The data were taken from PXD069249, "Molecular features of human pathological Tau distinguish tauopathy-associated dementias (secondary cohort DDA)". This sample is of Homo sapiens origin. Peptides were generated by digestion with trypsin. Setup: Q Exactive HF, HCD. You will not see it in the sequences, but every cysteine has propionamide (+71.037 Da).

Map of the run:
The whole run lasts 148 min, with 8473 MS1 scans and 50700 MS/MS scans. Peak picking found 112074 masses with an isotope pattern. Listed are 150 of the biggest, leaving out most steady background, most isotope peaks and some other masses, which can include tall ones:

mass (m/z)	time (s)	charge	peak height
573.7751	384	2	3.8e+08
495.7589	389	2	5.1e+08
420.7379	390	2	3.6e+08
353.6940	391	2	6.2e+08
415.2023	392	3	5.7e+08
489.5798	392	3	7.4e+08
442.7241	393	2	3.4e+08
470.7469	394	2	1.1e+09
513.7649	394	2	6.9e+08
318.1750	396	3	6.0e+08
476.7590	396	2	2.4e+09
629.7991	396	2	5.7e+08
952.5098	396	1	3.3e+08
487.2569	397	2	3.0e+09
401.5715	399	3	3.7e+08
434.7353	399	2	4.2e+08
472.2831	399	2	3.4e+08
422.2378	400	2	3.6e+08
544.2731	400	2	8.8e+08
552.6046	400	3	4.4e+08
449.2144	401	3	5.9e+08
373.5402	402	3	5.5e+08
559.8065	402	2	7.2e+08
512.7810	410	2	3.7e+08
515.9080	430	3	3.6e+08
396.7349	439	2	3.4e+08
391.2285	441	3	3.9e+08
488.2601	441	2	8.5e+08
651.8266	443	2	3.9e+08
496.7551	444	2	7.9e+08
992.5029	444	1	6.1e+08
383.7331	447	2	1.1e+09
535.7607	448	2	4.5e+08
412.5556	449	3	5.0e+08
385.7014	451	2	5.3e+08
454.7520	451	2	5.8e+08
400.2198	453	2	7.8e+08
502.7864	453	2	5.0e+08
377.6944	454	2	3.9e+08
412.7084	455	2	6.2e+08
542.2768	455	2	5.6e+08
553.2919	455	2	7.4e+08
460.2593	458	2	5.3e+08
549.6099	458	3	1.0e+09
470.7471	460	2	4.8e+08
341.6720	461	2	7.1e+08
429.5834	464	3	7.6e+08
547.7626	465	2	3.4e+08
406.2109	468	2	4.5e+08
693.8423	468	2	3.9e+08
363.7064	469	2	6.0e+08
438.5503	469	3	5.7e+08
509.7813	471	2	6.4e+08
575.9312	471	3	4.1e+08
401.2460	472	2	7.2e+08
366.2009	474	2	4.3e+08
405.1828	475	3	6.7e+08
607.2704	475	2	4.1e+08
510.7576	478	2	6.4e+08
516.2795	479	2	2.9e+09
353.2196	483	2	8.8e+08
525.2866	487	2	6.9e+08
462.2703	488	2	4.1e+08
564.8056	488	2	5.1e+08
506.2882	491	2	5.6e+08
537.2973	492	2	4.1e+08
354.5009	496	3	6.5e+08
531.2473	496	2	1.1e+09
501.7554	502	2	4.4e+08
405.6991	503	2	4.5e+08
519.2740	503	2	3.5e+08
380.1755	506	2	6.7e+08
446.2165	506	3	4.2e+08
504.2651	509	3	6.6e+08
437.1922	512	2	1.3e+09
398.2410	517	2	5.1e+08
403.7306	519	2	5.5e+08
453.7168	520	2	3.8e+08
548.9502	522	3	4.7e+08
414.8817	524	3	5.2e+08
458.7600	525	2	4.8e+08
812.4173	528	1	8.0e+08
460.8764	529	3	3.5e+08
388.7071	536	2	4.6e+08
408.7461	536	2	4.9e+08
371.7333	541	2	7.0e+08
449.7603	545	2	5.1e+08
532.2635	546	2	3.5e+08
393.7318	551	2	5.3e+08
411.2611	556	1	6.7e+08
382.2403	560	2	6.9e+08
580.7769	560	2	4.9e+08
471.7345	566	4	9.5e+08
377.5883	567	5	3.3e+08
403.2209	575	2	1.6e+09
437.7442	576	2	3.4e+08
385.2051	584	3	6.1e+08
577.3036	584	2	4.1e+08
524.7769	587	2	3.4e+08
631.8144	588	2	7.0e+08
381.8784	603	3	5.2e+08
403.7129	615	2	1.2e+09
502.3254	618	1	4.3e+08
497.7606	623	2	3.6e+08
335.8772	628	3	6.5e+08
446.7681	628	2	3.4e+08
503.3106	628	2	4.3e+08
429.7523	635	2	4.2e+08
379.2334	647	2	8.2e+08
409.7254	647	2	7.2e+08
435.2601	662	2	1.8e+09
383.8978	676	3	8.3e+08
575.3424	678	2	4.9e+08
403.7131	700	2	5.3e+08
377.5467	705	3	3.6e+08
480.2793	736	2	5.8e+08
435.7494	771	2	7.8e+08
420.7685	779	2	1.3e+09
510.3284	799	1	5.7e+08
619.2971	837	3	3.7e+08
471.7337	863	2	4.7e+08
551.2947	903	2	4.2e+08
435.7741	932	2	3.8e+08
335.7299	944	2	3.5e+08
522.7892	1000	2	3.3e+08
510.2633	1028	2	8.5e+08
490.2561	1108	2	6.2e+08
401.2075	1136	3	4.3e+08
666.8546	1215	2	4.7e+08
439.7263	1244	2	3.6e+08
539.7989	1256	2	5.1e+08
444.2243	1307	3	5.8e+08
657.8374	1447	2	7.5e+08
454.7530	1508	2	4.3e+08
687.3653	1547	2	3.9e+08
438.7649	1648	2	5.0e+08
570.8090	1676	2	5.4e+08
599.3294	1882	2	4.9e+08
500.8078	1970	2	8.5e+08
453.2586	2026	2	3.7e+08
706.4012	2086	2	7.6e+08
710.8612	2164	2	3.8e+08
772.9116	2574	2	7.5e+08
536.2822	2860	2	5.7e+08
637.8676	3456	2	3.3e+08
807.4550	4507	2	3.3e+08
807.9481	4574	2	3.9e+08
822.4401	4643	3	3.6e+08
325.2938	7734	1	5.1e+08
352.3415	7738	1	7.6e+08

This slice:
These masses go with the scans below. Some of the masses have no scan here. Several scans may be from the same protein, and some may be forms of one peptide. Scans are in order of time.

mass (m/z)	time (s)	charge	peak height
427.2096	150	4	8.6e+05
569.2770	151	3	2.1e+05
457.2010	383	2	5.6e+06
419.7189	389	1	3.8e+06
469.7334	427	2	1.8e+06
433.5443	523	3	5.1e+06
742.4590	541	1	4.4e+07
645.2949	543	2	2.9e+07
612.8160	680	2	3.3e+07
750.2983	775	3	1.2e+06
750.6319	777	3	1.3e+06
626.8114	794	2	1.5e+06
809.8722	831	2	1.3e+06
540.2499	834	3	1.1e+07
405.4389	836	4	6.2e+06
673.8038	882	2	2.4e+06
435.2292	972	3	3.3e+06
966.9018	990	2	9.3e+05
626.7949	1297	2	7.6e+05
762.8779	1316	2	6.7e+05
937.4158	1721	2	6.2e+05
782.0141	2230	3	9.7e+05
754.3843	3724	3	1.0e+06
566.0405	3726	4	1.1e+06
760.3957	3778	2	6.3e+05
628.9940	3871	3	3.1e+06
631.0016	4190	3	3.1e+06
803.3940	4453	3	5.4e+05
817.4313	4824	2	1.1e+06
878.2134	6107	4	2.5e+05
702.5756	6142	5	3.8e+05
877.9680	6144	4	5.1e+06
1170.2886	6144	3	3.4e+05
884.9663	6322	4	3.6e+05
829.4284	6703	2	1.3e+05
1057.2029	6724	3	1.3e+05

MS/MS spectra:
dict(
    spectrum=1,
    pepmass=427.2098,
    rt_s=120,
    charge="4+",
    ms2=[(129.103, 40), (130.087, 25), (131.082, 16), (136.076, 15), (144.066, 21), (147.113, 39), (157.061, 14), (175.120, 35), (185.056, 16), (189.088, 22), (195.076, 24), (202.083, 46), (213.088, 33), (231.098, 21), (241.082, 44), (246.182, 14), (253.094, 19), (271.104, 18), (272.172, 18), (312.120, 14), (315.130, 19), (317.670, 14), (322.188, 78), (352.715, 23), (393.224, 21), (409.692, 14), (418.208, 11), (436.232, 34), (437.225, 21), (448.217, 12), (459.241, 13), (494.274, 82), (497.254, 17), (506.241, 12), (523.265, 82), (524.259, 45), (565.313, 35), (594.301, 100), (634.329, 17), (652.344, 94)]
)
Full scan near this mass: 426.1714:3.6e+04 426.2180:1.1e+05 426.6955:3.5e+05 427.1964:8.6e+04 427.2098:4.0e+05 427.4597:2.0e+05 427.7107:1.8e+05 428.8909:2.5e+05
Peptide: DTDHGPQNHHAHLVK
Confidence: 90%
From: Cytosolic 10-formyltetrahydrofolate dehydrogenase (ALDH1L1, O75891)
Annotation: y1 (147.113); y2 (246.182); y6++ (352.715); y13+++ (497.254); y1-H2O (129.103); y1-NH3 (130.087); a2 (189.088)

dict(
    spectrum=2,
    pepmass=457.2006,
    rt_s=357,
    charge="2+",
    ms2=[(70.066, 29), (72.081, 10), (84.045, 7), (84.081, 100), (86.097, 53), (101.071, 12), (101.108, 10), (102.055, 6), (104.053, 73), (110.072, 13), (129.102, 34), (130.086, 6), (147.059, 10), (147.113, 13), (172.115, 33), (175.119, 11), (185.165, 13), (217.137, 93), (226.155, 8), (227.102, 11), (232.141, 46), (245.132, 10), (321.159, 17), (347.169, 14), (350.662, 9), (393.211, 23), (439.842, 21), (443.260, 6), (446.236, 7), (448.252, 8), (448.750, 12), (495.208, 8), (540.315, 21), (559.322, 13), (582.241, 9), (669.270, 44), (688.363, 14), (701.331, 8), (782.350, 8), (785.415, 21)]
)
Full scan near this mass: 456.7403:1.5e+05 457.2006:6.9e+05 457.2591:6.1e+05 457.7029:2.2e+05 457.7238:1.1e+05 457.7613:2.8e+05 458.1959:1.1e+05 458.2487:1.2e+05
Peptide: MLSSCCK
Confidence: 99%
From: Syntaxin-binding protein 1 (STXBP1, P61764)
Annotation: y1 (147.113); y2 (321.159); y3 (495.208); y4 (582.241); y5 (669.270); y6 (782.350); b2 (245.132); y1-H2O (129.102); y1-NH3 (130.086); a2 (217.137); Imm-K-NH3 (84.081); Imm-L/I (86.097); Imm-K (101.108); Imm-M (104.053)

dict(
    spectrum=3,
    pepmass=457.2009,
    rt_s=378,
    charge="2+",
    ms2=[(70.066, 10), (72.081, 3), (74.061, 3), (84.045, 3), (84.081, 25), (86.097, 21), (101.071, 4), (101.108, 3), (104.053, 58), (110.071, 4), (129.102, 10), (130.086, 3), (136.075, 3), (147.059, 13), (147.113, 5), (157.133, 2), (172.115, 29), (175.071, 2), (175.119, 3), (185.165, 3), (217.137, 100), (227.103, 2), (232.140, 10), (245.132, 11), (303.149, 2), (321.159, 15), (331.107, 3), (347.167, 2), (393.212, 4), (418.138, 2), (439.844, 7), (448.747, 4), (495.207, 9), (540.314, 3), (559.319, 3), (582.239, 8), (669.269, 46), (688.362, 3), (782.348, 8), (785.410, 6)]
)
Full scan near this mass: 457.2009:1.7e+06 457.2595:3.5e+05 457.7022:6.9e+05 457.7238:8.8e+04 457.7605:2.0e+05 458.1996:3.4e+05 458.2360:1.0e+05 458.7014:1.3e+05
The same precursor as scan 2 and at about the same time. Shared peaks include that scan's b2, y1, y2, y3, y4, y5 and y6.
Peptide: MLSSCCK
Confidence: 99%
From: Syntaxin-binding protein 1 (STXBP1, P61764)
Annotation: y1 (147.113); y2 (321.159); y3 (495.207); y4 (582.239); y5 (669.269); y6 (782.348); b2 (245.132); y1-H2O (129.102); y1-NH3 (130.086); y2-H2O (303.149); a2 (217.137); int(SS) (175.071); Imm-K-NH3 (84.081); Imm-L/I (86.097); Imm-K (101.108); Imm-M (104.053)

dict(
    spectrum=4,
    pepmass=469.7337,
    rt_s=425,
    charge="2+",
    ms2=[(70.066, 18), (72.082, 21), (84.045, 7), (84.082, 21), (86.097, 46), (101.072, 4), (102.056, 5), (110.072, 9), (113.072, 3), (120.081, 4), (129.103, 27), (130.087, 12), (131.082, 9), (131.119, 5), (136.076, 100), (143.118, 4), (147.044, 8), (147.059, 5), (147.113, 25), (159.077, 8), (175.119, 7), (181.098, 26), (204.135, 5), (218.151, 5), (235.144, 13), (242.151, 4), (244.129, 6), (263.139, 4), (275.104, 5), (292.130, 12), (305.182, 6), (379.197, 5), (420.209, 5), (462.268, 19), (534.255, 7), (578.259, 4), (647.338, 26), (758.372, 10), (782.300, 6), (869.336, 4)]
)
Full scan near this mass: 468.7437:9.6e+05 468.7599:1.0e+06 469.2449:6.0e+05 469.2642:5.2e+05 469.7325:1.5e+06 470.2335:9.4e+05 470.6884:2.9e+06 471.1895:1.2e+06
Peptide: YQKEQDK
Confidence: 80%
From: LIM and calponin homology domains-containing protein 1 (LIMCH1, Q9UPQ0), if the peptide is right
Annotation: y1 (147.113); y5 (647.338); b2 (292.130); y1-H2O (129.103); y1-NH3 (130.087); y2-H2O (244.129); y6-NH3 (758.372); y6-H2O++ (379.197); b2-NH3 (275.104); Imm-E-H2O (84.045); Imm-K-NH3 (84.082); Imm-Q (101.072); Imm-E (102.056); Imm-Y (136.076)

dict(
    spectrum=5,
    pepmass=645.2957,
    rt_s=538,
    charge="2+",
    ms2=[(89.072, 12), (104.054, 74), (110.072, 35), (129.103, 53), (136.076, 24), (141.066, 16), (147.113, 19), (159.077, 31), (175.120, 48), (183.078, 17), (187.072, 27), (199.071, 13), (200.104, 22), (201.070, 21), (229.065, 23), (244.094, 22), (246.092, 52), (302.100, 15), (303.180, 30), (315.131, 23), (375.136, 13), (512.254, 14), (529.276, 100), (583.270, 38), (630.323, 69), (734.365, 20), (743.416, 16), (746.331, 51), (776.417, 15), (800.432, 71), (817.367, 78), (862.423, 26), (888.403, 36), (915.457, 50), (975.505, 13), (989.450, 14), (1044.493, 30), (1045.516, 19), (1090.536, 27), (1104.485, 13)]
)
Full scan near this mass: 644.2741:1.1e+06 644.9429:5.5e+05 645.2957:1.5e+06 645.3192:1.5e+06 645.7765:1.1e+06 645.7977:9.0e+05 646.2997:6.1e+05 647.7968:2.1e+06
Peptide: MNEDGLTPEQR
Confidence: 99%
From: Visinin-like protein 1 (VSNL1, P62760)
Annotation: y1 (175.120); y2 (303.180); y4 (529.276); y5 (630.323); y6 (743.416); y7 (800.432); y8 (915.457); y9 (1044.493); b2 (246.092); b3 (375.136); y4-NH3 (512.254); b2-NH3 (229.065); int(NE) (244.094); int(EDG) (302.100); Imm-M (104.054)

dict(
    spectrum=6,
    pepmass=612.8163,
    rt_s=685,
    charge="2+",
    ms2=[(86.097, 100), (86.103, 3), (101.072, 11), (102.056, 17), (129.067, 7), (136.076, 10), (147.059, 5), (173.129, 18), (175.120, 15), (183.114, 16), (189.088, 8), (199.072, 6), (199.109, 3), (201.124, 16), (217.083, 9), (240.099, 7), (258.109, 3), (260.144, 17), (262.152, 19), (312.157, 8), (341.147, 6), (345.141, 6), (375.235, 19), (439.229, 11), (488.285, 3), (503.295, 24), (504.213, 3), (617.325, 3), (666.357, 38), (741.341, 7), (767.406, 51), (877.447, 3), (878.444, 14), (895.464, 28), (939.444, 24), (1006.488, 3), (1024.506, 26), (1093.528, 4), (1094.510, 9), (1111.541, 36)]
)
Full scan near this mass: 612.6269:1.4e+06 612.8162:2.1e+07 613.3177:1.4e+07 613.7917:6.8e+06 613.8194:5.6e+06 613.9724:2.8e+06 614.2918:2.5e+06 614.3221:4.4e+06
Peptide: ISEQTYQLSR
Confidence: 99%
From: Syntaxin-binding protein 1 (STXBP1, P61764)
Annotation: y1 (175.120); y2 (262.152); y3 (375.235); y4 (503.295); y5 (666.357); y6 (767.406); y7 (895.464); y8 (1024.506); y9 (1111.541); b2 (201.124); y7-H2O (877.447); y7-NH3 (878.444); y7-H2O++ (439.229); y8-H2O (1006.488); y9-H2O (1093.528); y9-NH3 (1094.510); b2-H2O (183.114); b3-H2O (312.157); a2 (173.129); int(SE-CO) (189.088); int(SE-H2O) (199.072); int(SE) (217.083); int(EQ-H2O) (240.099); int(EQ) (258.109); int(SEQ) (345.141); Imm-L/I (86.097); Imm-Q (101.072); Imm-E (102.056); Imm-Y (136.076)

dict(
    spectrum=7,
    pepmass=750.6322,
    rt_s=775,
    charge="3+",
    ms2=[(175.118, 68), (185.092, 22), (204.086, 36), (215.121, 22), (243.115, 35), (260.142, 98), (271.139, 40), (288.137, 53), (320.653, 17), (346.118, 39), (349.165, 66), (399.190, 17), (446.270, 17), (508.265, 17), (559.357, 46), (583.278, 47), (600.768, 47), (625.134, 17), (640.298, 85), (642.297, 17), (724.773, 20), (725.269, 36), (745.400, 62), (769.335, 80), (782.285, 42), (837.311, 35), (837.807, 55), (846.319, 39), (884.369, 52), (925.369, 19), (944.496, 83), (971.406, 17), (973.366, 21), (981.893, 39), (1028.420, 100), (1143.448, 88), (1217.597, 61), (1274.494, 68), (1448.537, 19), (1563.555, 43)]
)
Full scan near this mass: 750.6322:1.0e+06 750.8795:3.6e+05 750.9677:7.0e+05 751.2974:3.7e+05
Peptide: LCNGVQDCMDGSDEGPHCR isolated at M+1
Confidence: 70%
Competing matches: LCN[+0.9840]GVQDCMDGSDEGPHCR, 25%
Deamidation and a 13C precursor both add about 1 Da.
From: Prolow-density lipoprotein receptor-related protein 1 (LRP1, Q07954)
Annotation for the first candidate: y1 (175.118); y2 (349.165); y4 (583.278); y5 (640.298); y5++ (320.653); y6 (769.335); y7 (884.369); y8 (971.406); y9 (1028.420); y10 (1143.448); y11 (1274.494); y12 (1448.537); y12++ (724.773); y13 (1563.555); y13++ (782.285); y14++ (846.319); b2 (288.137); y14-H2O++ (837.311); y14-NH3++ (837.807); a2 (260.142); int(NGV) (271.139); int(CNG) (346.118); y12++ M+1 (725.269)

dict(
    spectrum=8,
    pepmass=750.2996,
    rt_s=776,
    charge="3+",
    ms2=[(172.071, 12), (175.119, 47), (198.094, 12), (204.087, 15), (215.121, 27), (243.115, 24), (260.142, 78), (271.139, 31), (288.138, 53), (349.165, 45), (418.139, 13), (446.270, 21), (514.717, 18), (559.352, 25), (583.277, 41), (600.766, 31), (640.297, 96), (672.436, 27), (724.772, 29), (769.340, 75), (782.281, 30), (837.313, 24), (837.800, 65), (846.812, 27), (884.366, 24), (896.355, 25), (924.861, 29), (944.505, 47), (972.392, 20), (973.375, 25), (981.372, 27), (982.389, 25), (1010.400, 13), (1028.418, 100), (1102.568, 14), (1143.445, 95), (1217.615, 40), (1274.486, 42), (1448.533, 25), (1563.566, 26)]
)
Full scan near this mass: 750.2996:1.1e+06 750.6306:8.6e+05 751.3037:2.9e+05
Peptide: LCNGVQDCMDGSDEGPHCR
Confidence: 99%
From: Prolow-density lipoprotein receptor-related protein 1 (LRP1, Q07954)
Annotation: y1 (175.119); y2 (349.165); y4 (583.277); y5 (640.297); y6 (769.340); y7 (884.366); y9 (1028.418); y9++ (514.717); y10 (1143.445); y11 (1274.486); y12 (1448.533); y12++ (724.772); y13 (1563.566); y13++ (782.281); y17++ (981.372); b2 (288.138); y9-H2O (1010.400); y14-H2O++ (837.313); y14-NH3++ (837.800); a2 (260.142); int(NG) (172.071); int(NGV) (271.139); int(QDC) (418.139)

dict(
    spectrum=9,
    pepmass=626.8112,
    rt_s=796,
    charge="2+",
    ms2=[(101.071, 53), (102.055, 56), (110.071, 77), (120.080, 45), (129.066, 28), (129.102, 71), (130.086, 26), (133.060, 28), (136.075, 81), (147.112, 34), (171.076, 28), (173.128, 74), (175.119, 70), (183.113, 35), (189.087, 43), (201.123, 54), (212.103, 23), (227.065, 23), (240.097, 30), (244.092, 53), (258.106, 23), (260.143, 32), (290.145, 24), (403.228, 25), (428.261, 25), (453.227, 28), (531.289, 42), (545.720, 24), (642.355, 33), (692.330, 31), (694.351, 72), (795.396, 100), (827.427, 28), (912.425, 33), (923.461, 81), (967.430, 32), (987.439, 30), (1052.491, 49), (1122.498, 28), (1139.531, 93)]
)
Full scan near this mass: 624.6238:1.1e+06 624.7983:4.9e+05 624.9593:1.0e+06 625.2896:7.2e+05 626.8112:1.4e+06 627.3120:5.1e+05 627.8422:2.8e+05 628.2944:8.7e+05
Relative to scan 6, the neutral mass is about 27.99 Da heavier. The peaks in common include that scan's b2 and y1. Shifted by that mass: that scan's y2 to 290.145, y3 to 403.228, y4 to 531.289, y5 to 694.351, y6 to 795.396.
Peptide: ISEQTYQLS[+27.9949]R
Confidence: 90%
From: Syntaxin-binding protein 1 (STXBP1, P61764)
Annotation: y1 (175.119); y2 (290.145); y3 (403.228); y4 (531.289); y5 (694.351); y6 (795.396); y7 (923.461); y8 (1052.491); y9 (1139.531); b2 (201.123); y7-H2O++ (453.227); y9-NH3 (1122.498); b2-H2O (183.113); a2 (173.128); int(EQ-H2O) (240.097); int(EQ) (258.106); Imm-Q (101.071); Imm-E (102.055); Imm-Y (136.075)

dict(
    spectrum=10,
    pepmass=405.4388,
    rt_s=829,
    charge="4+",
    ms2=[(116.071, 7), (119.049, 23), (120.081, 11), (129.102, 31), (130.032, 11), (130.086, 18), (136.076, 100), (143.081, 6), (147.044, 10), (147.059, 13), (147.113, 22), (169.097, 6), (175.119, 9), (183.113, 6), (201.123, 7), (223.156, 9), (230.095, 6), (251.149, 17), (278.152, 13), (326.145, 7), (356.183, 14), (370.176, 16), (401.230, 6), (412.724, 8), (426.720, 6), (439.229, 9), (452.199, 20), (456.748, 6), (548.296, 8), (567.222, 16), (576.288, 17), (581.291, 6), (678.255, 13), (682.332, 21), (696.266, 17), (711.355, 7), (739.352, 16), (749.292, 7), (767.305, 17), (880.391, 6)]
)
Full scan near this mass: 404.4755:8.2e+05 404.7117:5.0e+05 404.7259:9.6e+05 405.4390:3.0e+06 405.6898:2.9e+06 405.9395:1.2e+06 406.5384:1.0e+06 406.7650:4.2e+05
Peptide: YSTHLHLAEDCMK
Confidence: 99%
From: Syntaxin-binding protein 1 (STXBP1, P61764)
Annotation: y1 (147.113); y2 (278.152); y3 (452.199); y4 (567.222); y5 (696.266); y6 (767.305); y7 (880.391); b6 (739.352); b6++ (370.176); b7++ (426.720); y1-H2O (129.102); y1-NH3 (130.086); y5-H2O (678.255); y6-H2O (749.292); a6 (711.355); int(HL-CO) (223.156); int(HL) (251.149); int(STH) (326.145); int(STHL) (439.229); Imm-Y (136.076)

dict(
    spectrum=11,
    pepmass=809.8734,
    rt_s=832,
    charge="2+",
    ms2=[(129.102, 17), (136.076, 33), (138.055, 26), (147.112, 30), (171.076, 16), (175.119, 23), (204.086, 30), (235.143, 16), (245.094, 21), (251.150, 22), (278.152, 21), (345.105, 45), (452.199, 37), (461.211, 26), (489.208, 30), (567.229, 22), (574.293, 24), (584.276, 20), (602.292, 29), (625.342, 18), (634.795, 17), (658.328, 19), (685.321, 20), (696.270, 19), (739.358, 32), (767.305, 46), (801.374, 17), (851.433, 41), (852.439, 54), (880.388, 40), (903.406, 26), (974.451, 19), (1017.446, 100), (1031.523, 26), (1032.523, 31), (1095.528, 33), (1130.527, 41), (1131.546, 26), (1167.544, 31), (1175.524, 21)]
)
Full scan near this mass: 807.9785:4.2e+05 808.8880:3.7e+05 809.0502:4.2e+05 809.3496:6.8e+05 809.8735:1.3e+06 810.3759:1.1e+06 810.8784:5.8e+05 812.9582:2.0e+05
Same neutral mass as scan 10, at another charge and at about the same time. Shared peaks include that scan's b6, y1, y2, y3, y4, y5, y6 and y7.
Peptide: YSTHLHLAEDCMK
Confidence: 99%
From: Syntaxin-binding protein 1 (STXBP1, P61764)
Annotation: y1 (147.112); y2 (278.152); y3 (452.199); y4 (567.229); y5 (696.270); y6 (767.305); y7 (880.388); y8 (1017.446); y9 (1130.527); b4 (489.208); b5 (602.292); b6 (739.358); b7 (852.439); b10 (1167.544); b10++ (584.276); y1-H2O (129.102); a4 (461.211); a5 (574.293); int(HL) (251.150); Imm-Y (136.076)

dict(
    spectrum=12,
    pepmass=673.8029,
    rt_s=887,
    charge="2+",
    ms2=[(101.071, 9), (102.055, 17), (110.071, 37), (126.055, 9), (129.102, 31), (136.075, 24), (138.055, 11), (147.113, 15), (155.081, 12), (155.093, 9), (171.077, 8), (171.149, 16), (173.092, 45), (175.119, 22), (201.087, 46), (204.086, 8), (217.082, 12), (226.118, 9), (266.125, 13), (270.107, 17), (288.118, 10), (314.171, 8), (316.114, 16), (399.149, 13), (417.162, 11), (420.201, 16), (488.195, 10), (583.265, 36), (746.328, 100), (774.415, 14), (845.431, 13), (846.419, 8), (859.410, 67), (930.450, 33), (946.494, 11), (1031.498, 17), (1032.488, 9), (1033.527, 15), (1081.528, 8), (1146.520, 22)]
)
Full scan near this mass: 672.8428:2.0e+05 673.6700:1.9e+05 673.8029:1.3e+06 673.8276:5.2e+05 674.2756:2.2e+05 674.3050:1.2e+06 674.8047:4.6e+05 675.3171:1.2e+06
Peptide: AEDTAIYYCAR
Confidence: 90%
Annotation: y1 (175.119); y3 (420.201); y4 (583.265); y5 (746.328); y6 (859.410); y7 (930.450); y8 (1031.498); y9 (1146.520); b2 (201.087); b3 (316.114); b4 (417.162); b5 (488.195); b4-H2O (399.149); a2 (173.092); a3 (288.118); int(DT) (217.082); Imm-E (102.055); Imm-Y (136.075)

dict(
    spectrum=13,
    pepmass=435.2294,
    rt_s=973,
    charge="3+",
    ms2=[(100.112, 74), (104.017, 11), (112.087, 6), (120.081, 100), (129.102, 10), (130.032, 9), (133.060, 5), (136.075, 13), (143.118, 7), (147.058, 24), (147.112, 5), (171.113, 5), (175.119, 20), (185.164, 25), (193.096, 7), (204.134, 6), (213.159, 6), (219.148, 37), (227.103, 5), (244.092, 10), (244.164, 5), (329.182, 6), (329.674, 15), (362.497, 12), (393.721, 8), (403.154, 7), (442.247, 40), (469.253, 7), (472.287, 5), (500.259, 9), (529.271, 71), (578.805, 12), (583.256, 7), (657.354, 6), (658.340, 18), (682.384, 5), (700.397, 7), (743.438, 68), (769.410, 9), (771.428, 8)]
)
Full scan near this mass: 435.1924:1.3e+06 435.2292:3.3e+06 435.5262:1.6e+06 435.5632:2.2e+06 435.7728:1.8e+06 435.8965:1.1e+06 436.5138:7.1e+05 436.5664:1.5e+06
Peptide: FVCPPNRPFR
Confidence: 99%
From: Prolow-density lipoprotein receptor-related protein 1 (LRP1, Q07954)
Annotation: y1 (175.119); y6++ (393.721); y7++ (442.247); y8++ (529.271); y9++ (578.805); y6-NH3 (769.410); a2 (219.148); Imm-R-NH3 (112.087); Imm-F (120.081)

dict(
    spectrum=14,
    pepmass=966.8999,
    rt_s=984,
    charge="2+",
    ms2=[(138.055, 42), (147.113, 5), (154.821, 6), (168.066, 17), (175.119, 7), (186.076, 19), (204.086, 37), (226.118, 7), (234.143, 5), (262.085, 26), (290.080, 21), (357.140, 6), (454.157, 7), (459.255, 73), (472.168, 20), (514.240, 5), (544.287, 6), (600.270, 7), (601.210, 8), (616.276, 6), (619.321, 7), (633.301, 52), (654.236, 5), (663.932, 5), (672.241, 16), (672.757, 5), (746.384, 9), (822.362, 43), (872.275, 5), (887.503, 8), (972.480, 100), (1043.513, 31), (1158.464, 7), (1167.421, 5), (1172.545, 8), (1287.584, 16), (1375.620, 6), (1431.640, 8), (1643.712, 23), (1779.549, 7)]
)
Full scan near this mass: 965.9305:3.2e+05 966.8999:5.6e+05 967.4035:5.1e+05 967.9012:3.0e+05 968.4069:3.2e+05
Peptide: DCPDGSDEAPEICPQSK
Confidence: 99%
From: Prolow-density lipoprotein receptor-related protein 1 (LRP1, Q07954)
Annotation: y1 (147.113); y2 (234.143); y4 (459.255); y5 (633.301); y6 (746.384); y8 (972.480); y9 (1043.513); y10 (1172.545); y11 (1287.584); y13 (1431.640); y15 (1643.712); y15++ (822.362); b2 (290.080); y5-NH3 (616.276); b8-H2O (872.275); a2 (262.085); int(PQ) (226.118); int(PDGS) (357.140); int(PDGSD) (472.168); int(PDGSDE) (601.210)

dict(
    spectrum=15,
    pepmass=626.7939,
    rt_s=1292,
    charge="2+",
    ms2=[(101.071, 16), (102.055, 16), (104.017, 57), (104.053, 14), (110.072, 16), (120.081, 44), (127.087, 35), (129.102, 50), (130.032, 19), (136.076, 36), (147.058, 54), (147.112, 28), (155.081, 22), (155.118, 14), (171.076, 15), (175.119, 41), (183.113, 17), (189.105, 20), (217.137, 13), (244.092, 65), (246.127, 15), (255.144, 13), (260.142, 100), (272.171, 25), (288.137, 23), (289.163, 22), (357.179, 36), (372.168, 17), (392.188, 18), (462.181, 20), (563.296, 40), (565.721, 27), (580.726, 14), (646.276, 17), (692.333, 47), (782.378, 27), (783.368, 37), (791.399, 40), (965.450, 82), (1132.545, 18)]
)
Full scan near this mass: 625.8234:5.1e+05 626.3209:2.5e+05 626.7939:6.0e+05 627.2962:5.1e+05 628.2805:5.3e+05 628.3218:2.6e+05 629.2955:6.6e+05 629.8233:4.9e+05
Peptide: CLCVEGYAPR
Confidence: 99%
From: Prolow-density lipoprotein receptor-related protein 1 (LRP1, Q07954)
Annotation: y1 (175.119); y2 (272.171); y5 (563.296); y6 (692.333); y7 (791.399); y8 (965.450); b2 (288.137); b3 (462.181); y2-NH3 (255.144); a1 (147.058); a2 (260.142); Imm-E (102.055); Imm-Y (136.076)

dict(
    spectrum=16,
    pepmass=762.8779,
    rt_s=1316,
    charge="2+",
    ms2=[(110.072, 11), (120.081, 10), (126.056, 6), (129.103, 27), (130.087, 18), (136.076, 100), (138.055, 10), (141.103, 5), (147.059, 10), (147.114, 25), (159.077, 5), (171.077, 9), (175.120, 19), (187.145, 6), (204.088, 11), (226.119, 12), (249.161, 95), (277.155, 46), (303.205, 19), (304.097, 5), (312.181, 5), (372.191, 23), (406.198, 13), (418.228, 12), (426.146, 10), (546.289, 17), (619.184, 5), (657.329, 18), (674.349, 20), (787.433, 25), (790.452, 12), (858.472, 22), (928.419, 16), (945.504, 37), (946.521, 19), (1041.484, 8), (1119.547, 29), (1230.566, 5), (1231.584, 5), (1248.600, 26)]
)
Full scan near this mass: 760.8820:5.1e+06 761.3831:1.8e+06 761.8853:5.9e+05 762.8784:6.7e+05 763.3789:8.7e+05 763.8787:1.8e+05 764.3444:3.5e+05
Peptide: YLECSALQQDGVK
Confidence: 90%
From: Rho-related GTP-binding protein RhoG (RHOG, P84095)
Annotation: y1 (147.114); y3 (303.205); y4 (418.228); y5 (546.289); y6 (674.349); y7 (787.433); y8 (858.472); y9 (945.504); y10 (1119.547); y11 (1248.600); b2 (277.155); b3 (406.198); y1-H2O (129.103); y1-NH3 (130.087); y6-NH3 (657.329); a2 (249.161); int(SA) (159.077); int(EC) (304.097); Imm-Y (136.076)

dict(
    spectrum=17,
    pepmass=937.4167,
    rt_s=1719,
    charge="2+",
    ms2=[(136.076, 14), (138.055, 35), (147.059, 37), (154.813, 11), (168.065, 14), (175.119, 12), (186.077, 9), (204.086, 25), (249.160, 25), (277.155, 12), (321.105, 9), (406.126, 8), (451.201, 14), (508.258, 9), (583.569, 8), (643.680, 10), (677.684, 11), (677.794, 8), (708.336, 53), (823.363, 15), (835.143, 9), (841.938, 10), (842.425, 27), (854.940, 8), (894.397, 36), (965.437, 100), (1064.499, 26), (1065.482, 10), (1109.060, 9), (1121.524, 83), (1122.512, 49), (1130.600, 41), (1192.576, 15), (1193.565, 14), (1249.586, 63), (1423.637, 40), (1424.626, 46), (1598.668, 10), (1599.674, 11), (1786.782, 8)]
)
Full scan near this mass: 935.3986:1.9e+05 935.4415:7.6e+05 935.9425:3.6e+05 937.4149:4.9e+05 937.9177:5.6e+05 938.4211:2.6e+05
Peptide: IYCCGAGVAADAEMTTR
Confidence: 99%
From: Proteasome subunit beta type-10 (PSMB10, P40306)
Annotation: y1 (175.119); y4 (508.258); y6 (708.336); y7 (823.363); y8 (894.397); y9 (965.437); y10 (1064.499); y11 (1121.524); y12 (1192.576); y13 (1249.586); y14 (1423.637); b2 (277.155); b3 (451.201); b15 (1598.668); a2 (249.160); Imm-Y (136.076); b15 M+1 (1599.674)

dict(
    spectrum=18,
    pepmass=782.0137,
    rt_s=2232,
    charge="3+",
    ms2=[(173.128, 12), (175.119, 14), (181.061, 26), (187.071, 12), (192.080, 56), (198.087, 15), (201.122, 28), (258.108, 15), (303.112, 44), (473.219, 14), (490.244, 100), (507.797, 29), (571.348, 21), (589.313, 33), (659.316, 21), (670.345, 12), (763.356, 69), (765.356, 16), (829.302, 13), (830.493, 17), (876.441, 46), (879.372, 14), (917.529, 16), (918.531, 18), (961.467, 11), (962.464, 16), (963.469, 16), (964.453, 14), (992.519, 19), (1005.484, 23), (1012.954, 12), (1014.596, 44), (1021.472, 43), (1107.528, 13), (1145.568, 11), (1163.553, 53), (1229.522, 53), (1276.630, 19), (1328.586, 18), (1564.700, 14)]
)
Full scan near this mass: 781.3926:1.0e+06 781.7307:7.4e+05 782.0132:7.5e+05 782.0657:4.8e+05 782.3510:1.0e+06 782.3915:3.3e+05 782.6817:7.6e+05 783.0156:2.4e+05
Peptide: CQPNEHNCLGTELCVPMSR
Confidence: 99%
From: Prolow-density lipoprotein receptor-related protein 1 (LRP1, Q07954)
Annotation: y1 (175.119); y4 (490.244); y5 (589.313); y6 (763.356); y7 (876.441); y8 (1005.484); y10 (1163.553); y11 (1276.630); y17++ (1021.472); b2 (303.112); y4-NH3 (473.219); y17-NH3++ (1012.954)

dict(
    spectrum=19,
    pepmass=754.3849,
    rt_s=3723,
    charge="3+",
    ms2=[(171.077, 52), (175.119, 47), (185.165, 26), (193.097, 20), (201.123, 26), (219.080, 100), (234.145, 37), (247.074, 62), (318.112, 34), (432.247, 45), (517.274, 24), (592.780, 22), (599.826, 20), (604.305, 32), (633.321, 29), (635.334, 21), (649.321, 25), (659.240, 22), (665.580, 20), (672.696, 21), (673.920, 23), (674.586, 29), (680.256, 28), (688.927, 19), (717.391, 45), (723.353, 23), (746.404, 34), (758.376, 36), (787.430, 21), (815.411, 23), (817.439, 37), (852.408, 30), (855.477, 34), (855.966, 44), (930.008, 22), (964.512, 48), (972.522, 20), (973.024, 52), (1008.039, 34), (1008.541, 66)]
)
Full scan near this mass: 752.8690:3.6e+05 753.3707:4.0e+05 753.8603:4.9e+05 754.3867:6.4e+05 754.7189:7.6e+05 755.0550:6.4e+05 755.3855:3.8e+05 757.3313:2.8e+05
Peptide: DMASFHERPIIFALSNPTSK
Confidence: 99%
From: NADP-dependent malic enzyme, mitochondrial (ME3, Q16798)
Annotation: y2 (234.145); y4 (432.247); y6 (633.321); y7 (746.404); y8 (817.439); y9 (964.512); y15++ (855.477); y17++ (972.522); y18++ (1008.039); b2 (247.074); b3 (318.112); b10++ (592.780); b11++ (649.321); b13++ (758.376); a2 (219.080); int(LS) (201.123); y18++ M+1 (1008.541)

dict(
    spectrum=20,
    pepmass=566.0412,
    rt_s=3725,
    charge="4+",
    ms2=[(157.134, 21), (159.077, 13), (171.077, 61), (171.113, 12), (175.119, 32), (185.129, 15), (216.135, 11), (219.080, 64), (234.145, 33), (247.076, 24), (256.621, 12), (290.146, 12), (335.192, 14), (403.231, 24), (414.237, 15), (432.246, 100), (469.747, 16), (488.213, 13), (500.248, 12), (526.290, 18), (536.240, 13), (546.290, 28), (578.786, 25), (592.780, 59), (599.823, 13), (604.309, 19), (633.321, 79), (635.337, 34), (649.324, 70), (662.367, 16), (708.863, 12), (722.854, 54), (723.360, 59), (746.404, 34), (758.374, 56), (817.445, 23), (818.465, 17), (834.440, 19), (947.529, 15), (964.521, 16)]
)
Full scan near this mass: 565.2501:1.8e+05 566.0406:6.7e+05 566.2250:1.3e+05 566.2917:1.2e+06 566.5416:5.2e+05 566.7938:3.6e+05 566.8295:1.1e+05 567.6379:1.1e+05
The same neutral mass as scan 19, at another charge and at about the same time. The peaks in common include that scan's b11++, b13++, y2, y4, y6, y7, y8 and y9.
Peptide: DMASFHERPIIFALSNPTSK
Confidence: 99%
From: NADP-dependent malic enzyme, mitochondrial (ME3, Q16798)
Annotation: y2 (234.145); y3 (335.192); y4 (432.246); y5 (546.290); y6 (633.321); y7 (746.404); y8 (817.445); y9 (964.521); b2 (247.076); b9++ (536.240); b10++ (592.780); b11++ (649.324); b12++ (722.854); b13++ (758.374); y2-H2O (216.135); y4-H2O (414.237); a2 (219.080); int(AL-CO) (157.134); int(AS) (159.077); int(AL) (185.129); b12++ M+1 (723.360)

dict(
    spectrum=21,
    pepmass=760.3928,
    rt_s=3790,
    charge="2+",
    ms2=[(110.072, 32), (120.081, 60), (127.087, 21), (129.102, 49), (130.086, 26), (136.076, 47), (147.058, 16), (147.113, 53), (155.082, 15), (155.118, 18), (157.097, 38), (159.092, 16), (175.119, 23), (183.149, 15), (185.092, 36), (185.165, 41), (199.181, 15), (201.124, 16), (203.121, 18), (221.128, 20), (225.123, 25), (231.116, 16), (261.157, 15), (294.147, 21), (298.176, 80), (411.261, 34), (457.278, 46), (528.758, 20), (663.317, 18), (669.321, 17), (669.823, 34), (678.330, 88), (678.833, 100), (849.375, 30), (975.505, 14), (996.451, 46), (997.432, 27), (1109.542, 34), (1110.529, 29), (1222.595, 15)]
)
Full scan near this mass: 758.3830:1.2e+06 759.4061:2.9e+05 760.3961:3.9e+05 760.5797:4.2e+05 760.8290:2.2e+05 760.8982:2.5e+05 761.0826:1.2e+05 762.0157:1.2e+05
Peptide: SPLIIFADCDLNK
Confidence: 99%
From: Cytosolic 10-formyltetrahydrofolate dehydrogenase (ALDH1L1, O75891)
Annotation: y1 (147.113); y2 (261.157); y5 (663.317); y7 (849.375); y8 (996.451); y9 (1109.542); y10 (1222.595); b2 (185.092); b3 (298.176); b4 (411.261); y1-H2O (129.102); y1-NH3 (130.086); a2 (157.097); Imm-F (120.081)

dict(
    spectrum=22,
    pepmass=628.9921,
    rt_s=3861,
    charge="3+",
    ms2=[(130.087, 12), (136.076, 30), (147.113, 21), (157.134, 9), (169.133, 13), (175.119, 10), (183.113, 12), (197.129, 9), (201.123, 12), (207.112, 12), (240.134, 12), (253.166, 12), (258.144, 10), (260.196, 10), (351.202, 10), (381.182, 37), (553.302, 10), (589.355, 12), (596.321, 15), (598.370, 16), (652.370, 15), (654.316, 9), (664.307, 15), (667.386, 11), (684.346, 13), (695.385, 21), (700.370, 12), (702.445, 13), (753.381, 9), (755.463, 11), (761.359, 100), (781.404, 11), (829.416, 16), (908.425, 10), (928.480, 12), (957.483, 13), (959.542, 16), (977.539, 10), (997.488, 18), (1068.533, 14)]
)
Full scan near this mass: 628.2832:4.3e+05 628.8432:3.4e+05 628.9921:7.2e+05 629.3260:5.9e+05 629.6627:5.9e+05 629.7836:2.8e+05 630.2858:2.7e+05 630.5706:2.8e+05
Peptide: KLPVGFTFSFPCQQSK
Confidence: 90%
From: Hexokinase-1 (HK1, P19367)
Annotation: y1 (147.113); y5 (664.307); y6 (761.359); y6++ (381.182); y7 (908.425); b9 (977.539); y1-NH3 (130.087); b9-H2O (959.542); b13-H2O++ (753.381)
Apparently also in the isolation window: IRPGEFEQFESTIGFK/3 at m/z 628.99, with y3 (351.202); b6 (700.370); y7 (781.404); b7 (829.416); y8 (928.480)

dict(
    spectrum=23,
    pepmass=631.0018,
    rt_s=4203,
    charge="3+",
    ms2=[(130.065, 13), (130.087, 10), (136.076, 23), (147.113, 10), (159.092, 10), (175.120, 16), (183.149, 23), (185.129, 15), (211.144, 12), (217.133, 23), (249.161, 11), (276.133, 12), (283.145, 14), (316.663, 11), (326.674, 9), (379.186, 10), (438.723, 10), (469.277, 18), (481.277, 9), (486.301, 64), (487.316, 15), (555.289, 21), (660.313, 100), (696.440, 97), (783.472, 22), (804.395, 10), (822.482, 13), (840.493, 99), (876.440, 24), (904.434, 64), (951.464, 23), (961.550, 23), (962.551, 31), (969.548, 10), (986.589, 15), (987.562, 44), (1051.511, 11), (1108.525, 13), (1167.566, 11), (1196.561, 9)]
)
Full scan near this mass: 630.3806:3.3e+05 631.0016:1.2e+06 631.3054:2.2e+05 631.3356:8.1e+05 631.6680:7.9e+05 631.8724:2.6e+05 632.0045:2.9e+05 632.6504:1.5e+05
Peptide: TRLDCPFFGSPIPTLR
Confidence: 99%
From: Neurofascin (NFASC, O94856)
Annotation: y1 (175.120); y4 (486.301); y6 (696.440); y7 (783.472); y8 (840.493); y9 (987.562); b5 (660.313); b6++ (379.186); b7 (904.434); b8 (1051.511); b9 (1108.525); y4-NH3 (469.277); y8-H2O (822.482); y9-H2O (969.548); a7 (876.440); int(PI-CO) (183.149); int(PI) (211.144)

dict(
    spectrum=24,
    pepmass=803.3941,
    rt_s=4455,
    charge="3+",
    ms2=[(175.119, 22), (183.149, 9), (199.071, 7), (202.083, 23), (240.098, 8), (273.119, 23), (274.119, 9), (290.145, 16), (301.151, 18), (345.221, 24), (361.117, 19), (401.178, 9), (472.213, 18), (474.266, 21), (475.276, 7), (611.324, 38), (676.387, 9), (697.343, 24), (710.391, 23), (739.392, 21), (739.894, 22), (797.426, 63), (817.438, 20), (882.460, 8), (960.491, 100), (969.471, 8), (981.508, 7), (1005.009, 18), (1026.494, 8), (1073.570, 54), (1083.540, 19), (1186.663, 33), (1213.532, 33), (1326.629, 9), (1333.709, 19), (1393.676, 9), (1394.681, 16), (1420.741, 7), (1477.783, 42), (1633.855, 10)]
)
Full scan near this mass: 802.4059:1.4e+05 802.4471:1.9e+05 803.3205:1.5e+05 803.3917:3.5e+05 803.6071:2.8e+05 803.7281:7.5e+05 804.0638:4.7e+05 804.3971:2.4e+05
Peptide: SGQQACEGVGSFLLYSVHEGIR
Confidence: 99%
From: Prolow-density lipoprotein receptor-related protein 1 (LRP1, Q07954)
Annotation: y1 (175.119); y3 (345.221); y4 (474.266); y5 (611.324); y6 (710.391); y7 (797.426); y8 (960.491); y9 (1073.570); y10 (1186.663); y11 (1333.709); y12 (1420.741); y13 (1477.783); y13++ (739.392); y15 (1633.855); y15++ (817.438); b3 (273.119); b4 (401.178); b5 (472.213); int(GVGS) (301.151); int(CEG) (361.117); y13++ M+1 (739.894)

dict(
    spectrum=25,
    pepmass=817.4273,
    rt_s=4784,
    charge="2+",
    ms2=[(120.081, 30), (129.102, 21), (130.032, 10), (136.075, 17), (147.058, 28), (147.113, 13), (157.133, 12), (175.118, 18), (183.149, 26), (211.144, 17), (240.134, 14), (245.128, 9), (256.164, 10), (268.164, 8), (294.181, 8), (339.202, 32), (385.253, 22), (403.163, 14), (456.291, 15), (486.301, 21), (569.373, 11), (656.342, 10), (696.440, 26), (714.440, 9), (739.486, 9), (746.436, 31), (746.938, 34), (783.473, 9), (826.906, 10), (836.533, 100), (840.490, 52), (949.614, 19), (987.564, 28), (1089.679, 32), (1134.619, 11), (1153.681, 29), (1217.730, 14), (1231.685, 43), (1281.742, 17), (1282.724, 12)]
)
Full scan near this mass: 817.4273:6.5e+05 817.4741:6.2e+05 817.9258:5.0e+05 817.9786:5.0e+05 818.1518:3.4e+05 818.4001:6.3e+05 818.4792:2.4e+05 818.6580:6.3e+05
Against scan 23, this peptide measures about 257.14 Da lighter. Recurring here: that scan's y1, y4, y6, y7, y8 and y9. Moved by the same mass: that scan's b5 to 403.163 (b3 here).
Peptide: LDCPFFGSPIPTLR
Confidence: 99%
From: Neurofascin (NFASC, O94856)
Annotation: y1 (175.118); y4 (486.301); y6 (696.440); y7 (783.473); y8 (840.490); y9 (987.564); y10 (1134.619); y11 (1231.685); b3 (403.163); Imm-F (120.081)
Apparently also in the isolation window: AAPLQGM[+15.9949]LPGLLAPLR/2 at m/z 817.48, with b3 (240.134); y3 (385.253); y4 (456.291); y5 (569.373); y8 (836.533); y9 (949.614)

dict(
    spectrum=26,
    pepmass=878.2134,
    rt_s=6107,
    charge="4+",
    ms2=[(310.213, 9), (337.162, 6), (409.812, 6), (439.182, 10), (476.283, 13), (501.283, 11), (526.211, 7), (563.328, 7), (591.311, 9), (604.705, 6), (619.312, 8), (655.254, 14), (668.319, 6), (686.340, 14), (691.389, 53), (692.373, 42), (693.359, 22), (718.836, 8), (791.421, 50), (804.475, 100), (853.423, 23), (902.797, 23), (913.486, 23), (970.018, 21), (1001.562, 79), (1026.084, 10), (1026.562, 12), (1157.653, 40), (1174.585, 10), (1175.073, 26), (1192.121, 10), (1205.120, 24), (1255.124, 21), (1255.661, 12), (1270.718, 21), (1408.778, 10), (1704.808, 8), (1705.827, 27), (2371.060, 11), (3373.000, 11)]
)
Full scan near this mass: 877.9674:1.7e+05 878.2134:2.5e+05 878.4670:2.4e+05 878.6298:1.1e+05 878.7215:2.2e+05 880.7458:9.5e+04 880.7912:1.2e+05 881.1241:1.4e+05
Peptide: LIQHAQIPPEDSEIITN[+0.9840]MAHLGVPIVTDSTLR
Confidence: 70%
From: Syntaxin-binding protein 1 (STXBP1, P61764), if the peptide is right
Annotation: y4 (476.283); y5 (591.311); y7 (791.421); y9 (1001.562); y9++ (501.283); y11 (1157.653); y12 (1270.718); y17++ (913.486); y18++ (970.018); y19++ (1026.562); y22++ (1192.121); y25+++ (902.797); b5 (563.328); b6 (691.389); b7 (804.475); b23++ (1255.124); int(VPI) (310.213); int(QHA) (337.162); int(PPED) (439.182); int(PPEDS) (526.211); int(PPEDSE) (655.254)

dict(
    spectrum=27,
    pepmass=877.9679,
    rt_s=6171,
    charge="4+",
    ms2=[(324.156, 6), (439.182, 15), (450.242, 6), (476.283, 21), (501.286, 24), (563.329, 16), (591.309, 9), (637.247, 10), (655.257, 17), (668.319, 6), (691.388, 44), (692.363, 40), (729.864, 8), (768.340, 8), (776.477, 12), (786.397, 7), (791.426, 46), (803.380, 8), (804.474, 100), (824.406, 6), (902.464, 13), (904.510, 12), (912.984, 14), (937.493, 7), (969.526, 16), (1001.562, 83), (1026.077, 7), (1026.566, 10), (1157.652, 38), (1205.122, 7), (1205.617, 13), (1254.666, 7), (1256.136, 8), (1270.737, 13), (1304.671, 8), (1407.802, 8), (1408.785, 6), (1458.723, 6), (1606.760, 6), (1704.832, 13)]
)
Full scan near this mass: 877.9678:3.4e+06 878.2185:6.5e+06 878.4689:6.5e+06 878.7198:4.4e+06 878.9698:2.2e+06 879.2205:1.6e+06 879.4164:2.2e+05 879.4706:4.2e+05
Peptide: LIQHAQIPPEDSEIITNMAHLGVPIVTDSTLR
Confidence: 99%
From: Syntaxin-binding protein 1 (STXBP1, P61764)
Annotation: y4 (476.283); y5 (591.309); y6 (692.363); y7 (791.426); y8 (904.510); y9 (1001.562); y9++ (501.286); y11 (1157.652); y12 (1270.737); y13 (1407.802); y17++ (912.984); y18++ (969.526); y19++ (1026.077); y23++ (1256.136); y24++ (1304.671); y25+++ (902.464); b5 (563.329); b6 (691.388); b7 (804.474); b13 (1458.723); b13++ (729.864); b22++ (1205.122); a7 (776.477); int(PPE) (324.156); int(PPED) (439.182); int(PPEDSE) (655.257); b22++ M+1 (1205.617)

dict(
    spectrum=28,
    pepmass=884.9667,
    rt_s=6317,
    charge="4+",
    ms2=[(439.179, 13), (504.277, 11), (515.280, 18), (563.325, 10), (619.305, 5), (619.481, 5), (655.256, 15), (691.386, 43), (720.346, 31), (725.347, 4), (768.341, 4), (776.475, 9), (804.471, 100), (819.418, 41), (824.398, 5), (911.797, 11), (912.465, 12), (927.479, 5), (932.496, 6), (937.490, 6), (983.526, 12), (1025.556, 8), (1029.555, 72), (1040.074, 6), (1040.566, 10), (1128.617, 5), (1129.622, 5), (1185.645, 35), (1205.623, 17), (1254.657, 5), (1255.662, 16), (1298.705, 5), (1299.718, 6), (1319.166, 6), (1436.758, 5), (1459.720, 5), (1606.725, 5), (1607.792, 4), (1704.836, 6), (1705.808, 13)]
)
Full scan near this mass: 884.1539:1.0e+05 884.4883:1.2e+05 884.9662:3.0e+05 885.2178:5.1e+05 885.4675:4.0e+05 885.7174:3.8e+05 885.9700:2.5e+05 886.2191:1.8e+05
Peptide: LIQHAQIPPEDSEIITNMAHLGVPIVTDS[+27.9949]TLR
Confidence: 25%
Competing matches: LIQHAQIPPEDSEIITNMAHLGVPIVTDST[+27.9949]LR, 10%
Too few site-determining ions to place the modification firmly.
From: Syntaxin-binding protein 1 (STXBP1, P61764), if the peptide is right
Annotation for the first candidate: y4 (504.277); y5 (619.305); y6 (720.346); y7 (819.418); y8 (932.496); y9 (1029.555); y9++ (515.280); y10 (1128.617); y11 (1185.645); y18++ (983.526); y19++ (1040.074); y22++ (1205.623); y25+++ (911.797); b5 (563.325); b6 (691.386); b7 (804.471); b23++ (1254.657); a7 (776.475); int(PPED) (439.179); int(PPEDSE) (655.256); y10 M+1 (1129.622)

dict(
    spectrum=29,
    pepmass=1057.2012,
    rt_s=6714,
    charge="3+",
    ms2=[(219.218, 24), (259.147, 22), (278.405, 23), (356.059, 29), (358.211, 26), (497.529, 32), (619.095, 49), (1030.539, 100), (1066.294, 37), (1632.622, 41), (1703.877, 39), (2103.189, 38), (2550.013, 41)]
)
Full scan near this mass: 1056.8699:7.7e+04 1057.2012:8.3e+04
Peptide: ISEQTYQLSRWTPIIKDIM[+15.9949]EDTIEDK isolated at M+1
Confidence: 60%
From: Syntaxin-binding protein 1 (STXBP1, P61764), if the peptide is right
Annotation: b14 (1703.877); b17++ (1030.539)

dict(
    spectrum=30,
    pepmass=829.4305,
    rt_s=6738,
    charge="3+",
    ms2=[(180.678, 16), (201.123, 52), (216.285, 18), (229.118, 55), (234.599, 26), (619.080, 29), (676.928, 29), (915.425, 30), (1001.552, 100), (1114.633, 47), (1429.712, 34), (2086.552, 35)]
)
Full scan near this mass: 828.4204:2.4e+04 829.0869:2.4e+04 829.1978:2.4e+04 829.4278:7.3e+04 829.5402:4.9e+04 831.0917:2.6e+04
Peptide: ISSLVRRAALTHNDNHFNYEK isolated at M+1
Confidence: 60%
From: Isoform Beta-3 of Beta-chimaerin (CHN2, P52757-9) (or a close relative), if the peptide is right
Annotation: y15++ (915.425); b2 (201.123)

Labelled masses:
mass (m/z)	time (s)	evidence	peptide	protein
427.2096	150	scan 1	DTDHGPQNHHAHLVK	ALDH1L1
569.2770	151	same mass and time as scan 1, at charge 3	DTDHGPQNHHAHLVK	ALDH1L1
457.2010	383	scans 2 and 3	MLSSCCK	STXBP1
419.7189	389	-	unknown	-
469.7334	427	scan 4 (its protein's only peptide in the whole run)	YQKEQDK (uncertain)	LIMCH1, if the peptide is right (rests on one peptide)
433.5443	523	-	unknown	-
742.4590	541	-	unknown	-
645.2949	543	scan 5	MNEDGLTPEQR	VSNL1
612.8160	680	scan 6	ISEQTYQLSR	STXBP1
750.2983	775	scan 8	LCNGVQDCMDGSDEGPHCR	LRP1
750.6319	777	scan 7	LCNGVQDCMDGSDEGPHCR isolated at M+1 (uncertain)	LRP1
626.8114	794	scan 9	ISEQTYQLS[+27.9949]R	STXBP1
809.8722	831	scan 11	YSTHLHLAEDCMK	STXBP1
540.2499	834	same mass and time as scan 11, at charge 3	YSTHLHLAEDCMK	STXBP1
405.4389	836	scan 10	YSTHLHLAEDCMK	STXBP1
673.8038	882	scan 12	AEDTAIYYCAR	-
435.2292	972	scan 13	FVCPPNRPFR	LRP1
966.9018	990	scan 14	DCPDGSDEAPEICPQSK	LRP1
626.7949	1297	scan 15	CLCVEGYAPR	LRP1
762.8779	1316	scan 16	YLECSALQQDGVK	RHOG
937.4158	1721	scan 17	IYCCGAGVAADAEMTTR	PSMB10
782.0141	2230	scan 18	CQPNEHNCLGTELCVPMSR	LRP1
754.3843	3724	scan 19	DMASFHERPIIFALSNPTSK	ME3
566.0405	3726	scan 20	DMASFHERPIIFALSNPTSK	ME3
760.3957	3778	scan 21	SPLIIFADCDLNK	ALDH1L1
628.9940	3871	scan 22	KLPVGFTFSFPCQQSK	HK1
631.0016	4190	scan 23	TRLDCPFFGSPIPTLR	NFASC
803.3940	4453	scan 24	SGQQACEGVGSFLLYSVHEGIR	LRP1
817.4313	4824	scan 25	LDCPFFGSPIPTLR	NFASC
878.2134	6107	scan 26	LIQHAQIPPEDSEIITN[+0.9840]MAHLGVPIVTDSTLR (uncertain)	STXBP1, if the peptide is right
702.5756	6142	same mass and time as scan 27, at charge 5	LIQHAQIPPEDSEIITNMAHLGVPIVTDSTLR	STXBP1
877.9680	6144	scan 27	LIQHAQIPPEDSEIITNMAHLGVPIVTDSTLR	STXBP1
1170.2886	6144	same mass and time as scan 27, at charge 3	LIQHAQIPPEDSEIITNMAHLGVPIVTDSTLR	STXBP1
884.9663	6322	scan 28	LIQHAQIPPEDSEIITNMAHLGVPIVTDS[+27.9949]TLR (only a guess)	STXBP1, if the peptide is right
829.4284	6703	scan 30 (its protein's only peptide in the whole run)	ISSLVRRAALTHNDNHFNYEK isolated at M+1 (uncertain)	CHN2 (or a close relative), if the peptide is right (rests on one peptide)
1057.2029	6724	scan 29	ISEQTYQLSRWTPIIKDIM[+15.9949]EDTIEDK isolated at M+1 (uncertain)	STXBP1, if the peptide is right

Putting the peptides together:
- Scans 1 and 21: 2 peptides of Cytosolic 10-formyltetrahydrofolate dehydrogenase (ALDH1L1, O75891). These scans cover residues 678-690 and 743-757 of its 902 residues.
- Scans 2, 3, 6, 9, 10, 11 and 27: 4 peptides of Syntaxin-binding protein 1 (STXBP1, P61764). These scans cover residues 40-46, 344-356, 426-457 and 468-477 of its 594 residues. Scans 26, 28 and 29 may belong here too.
- Scans 7, 8, 13, 14, 15, 18 and 24: 6 peptides of Prolow-density lipoprotein receptor-related protein 1 (LRP1, Q07954). These scans cover residues 52-68, 72-109, 1881-1902, 3005-3014 and 3693-3702 of its 4544 residues.
- Scans 23 and 25: 2 peptides of Neurofascin (NFASC, O94856). These scans cover residues 448-463 of its 1347 residues.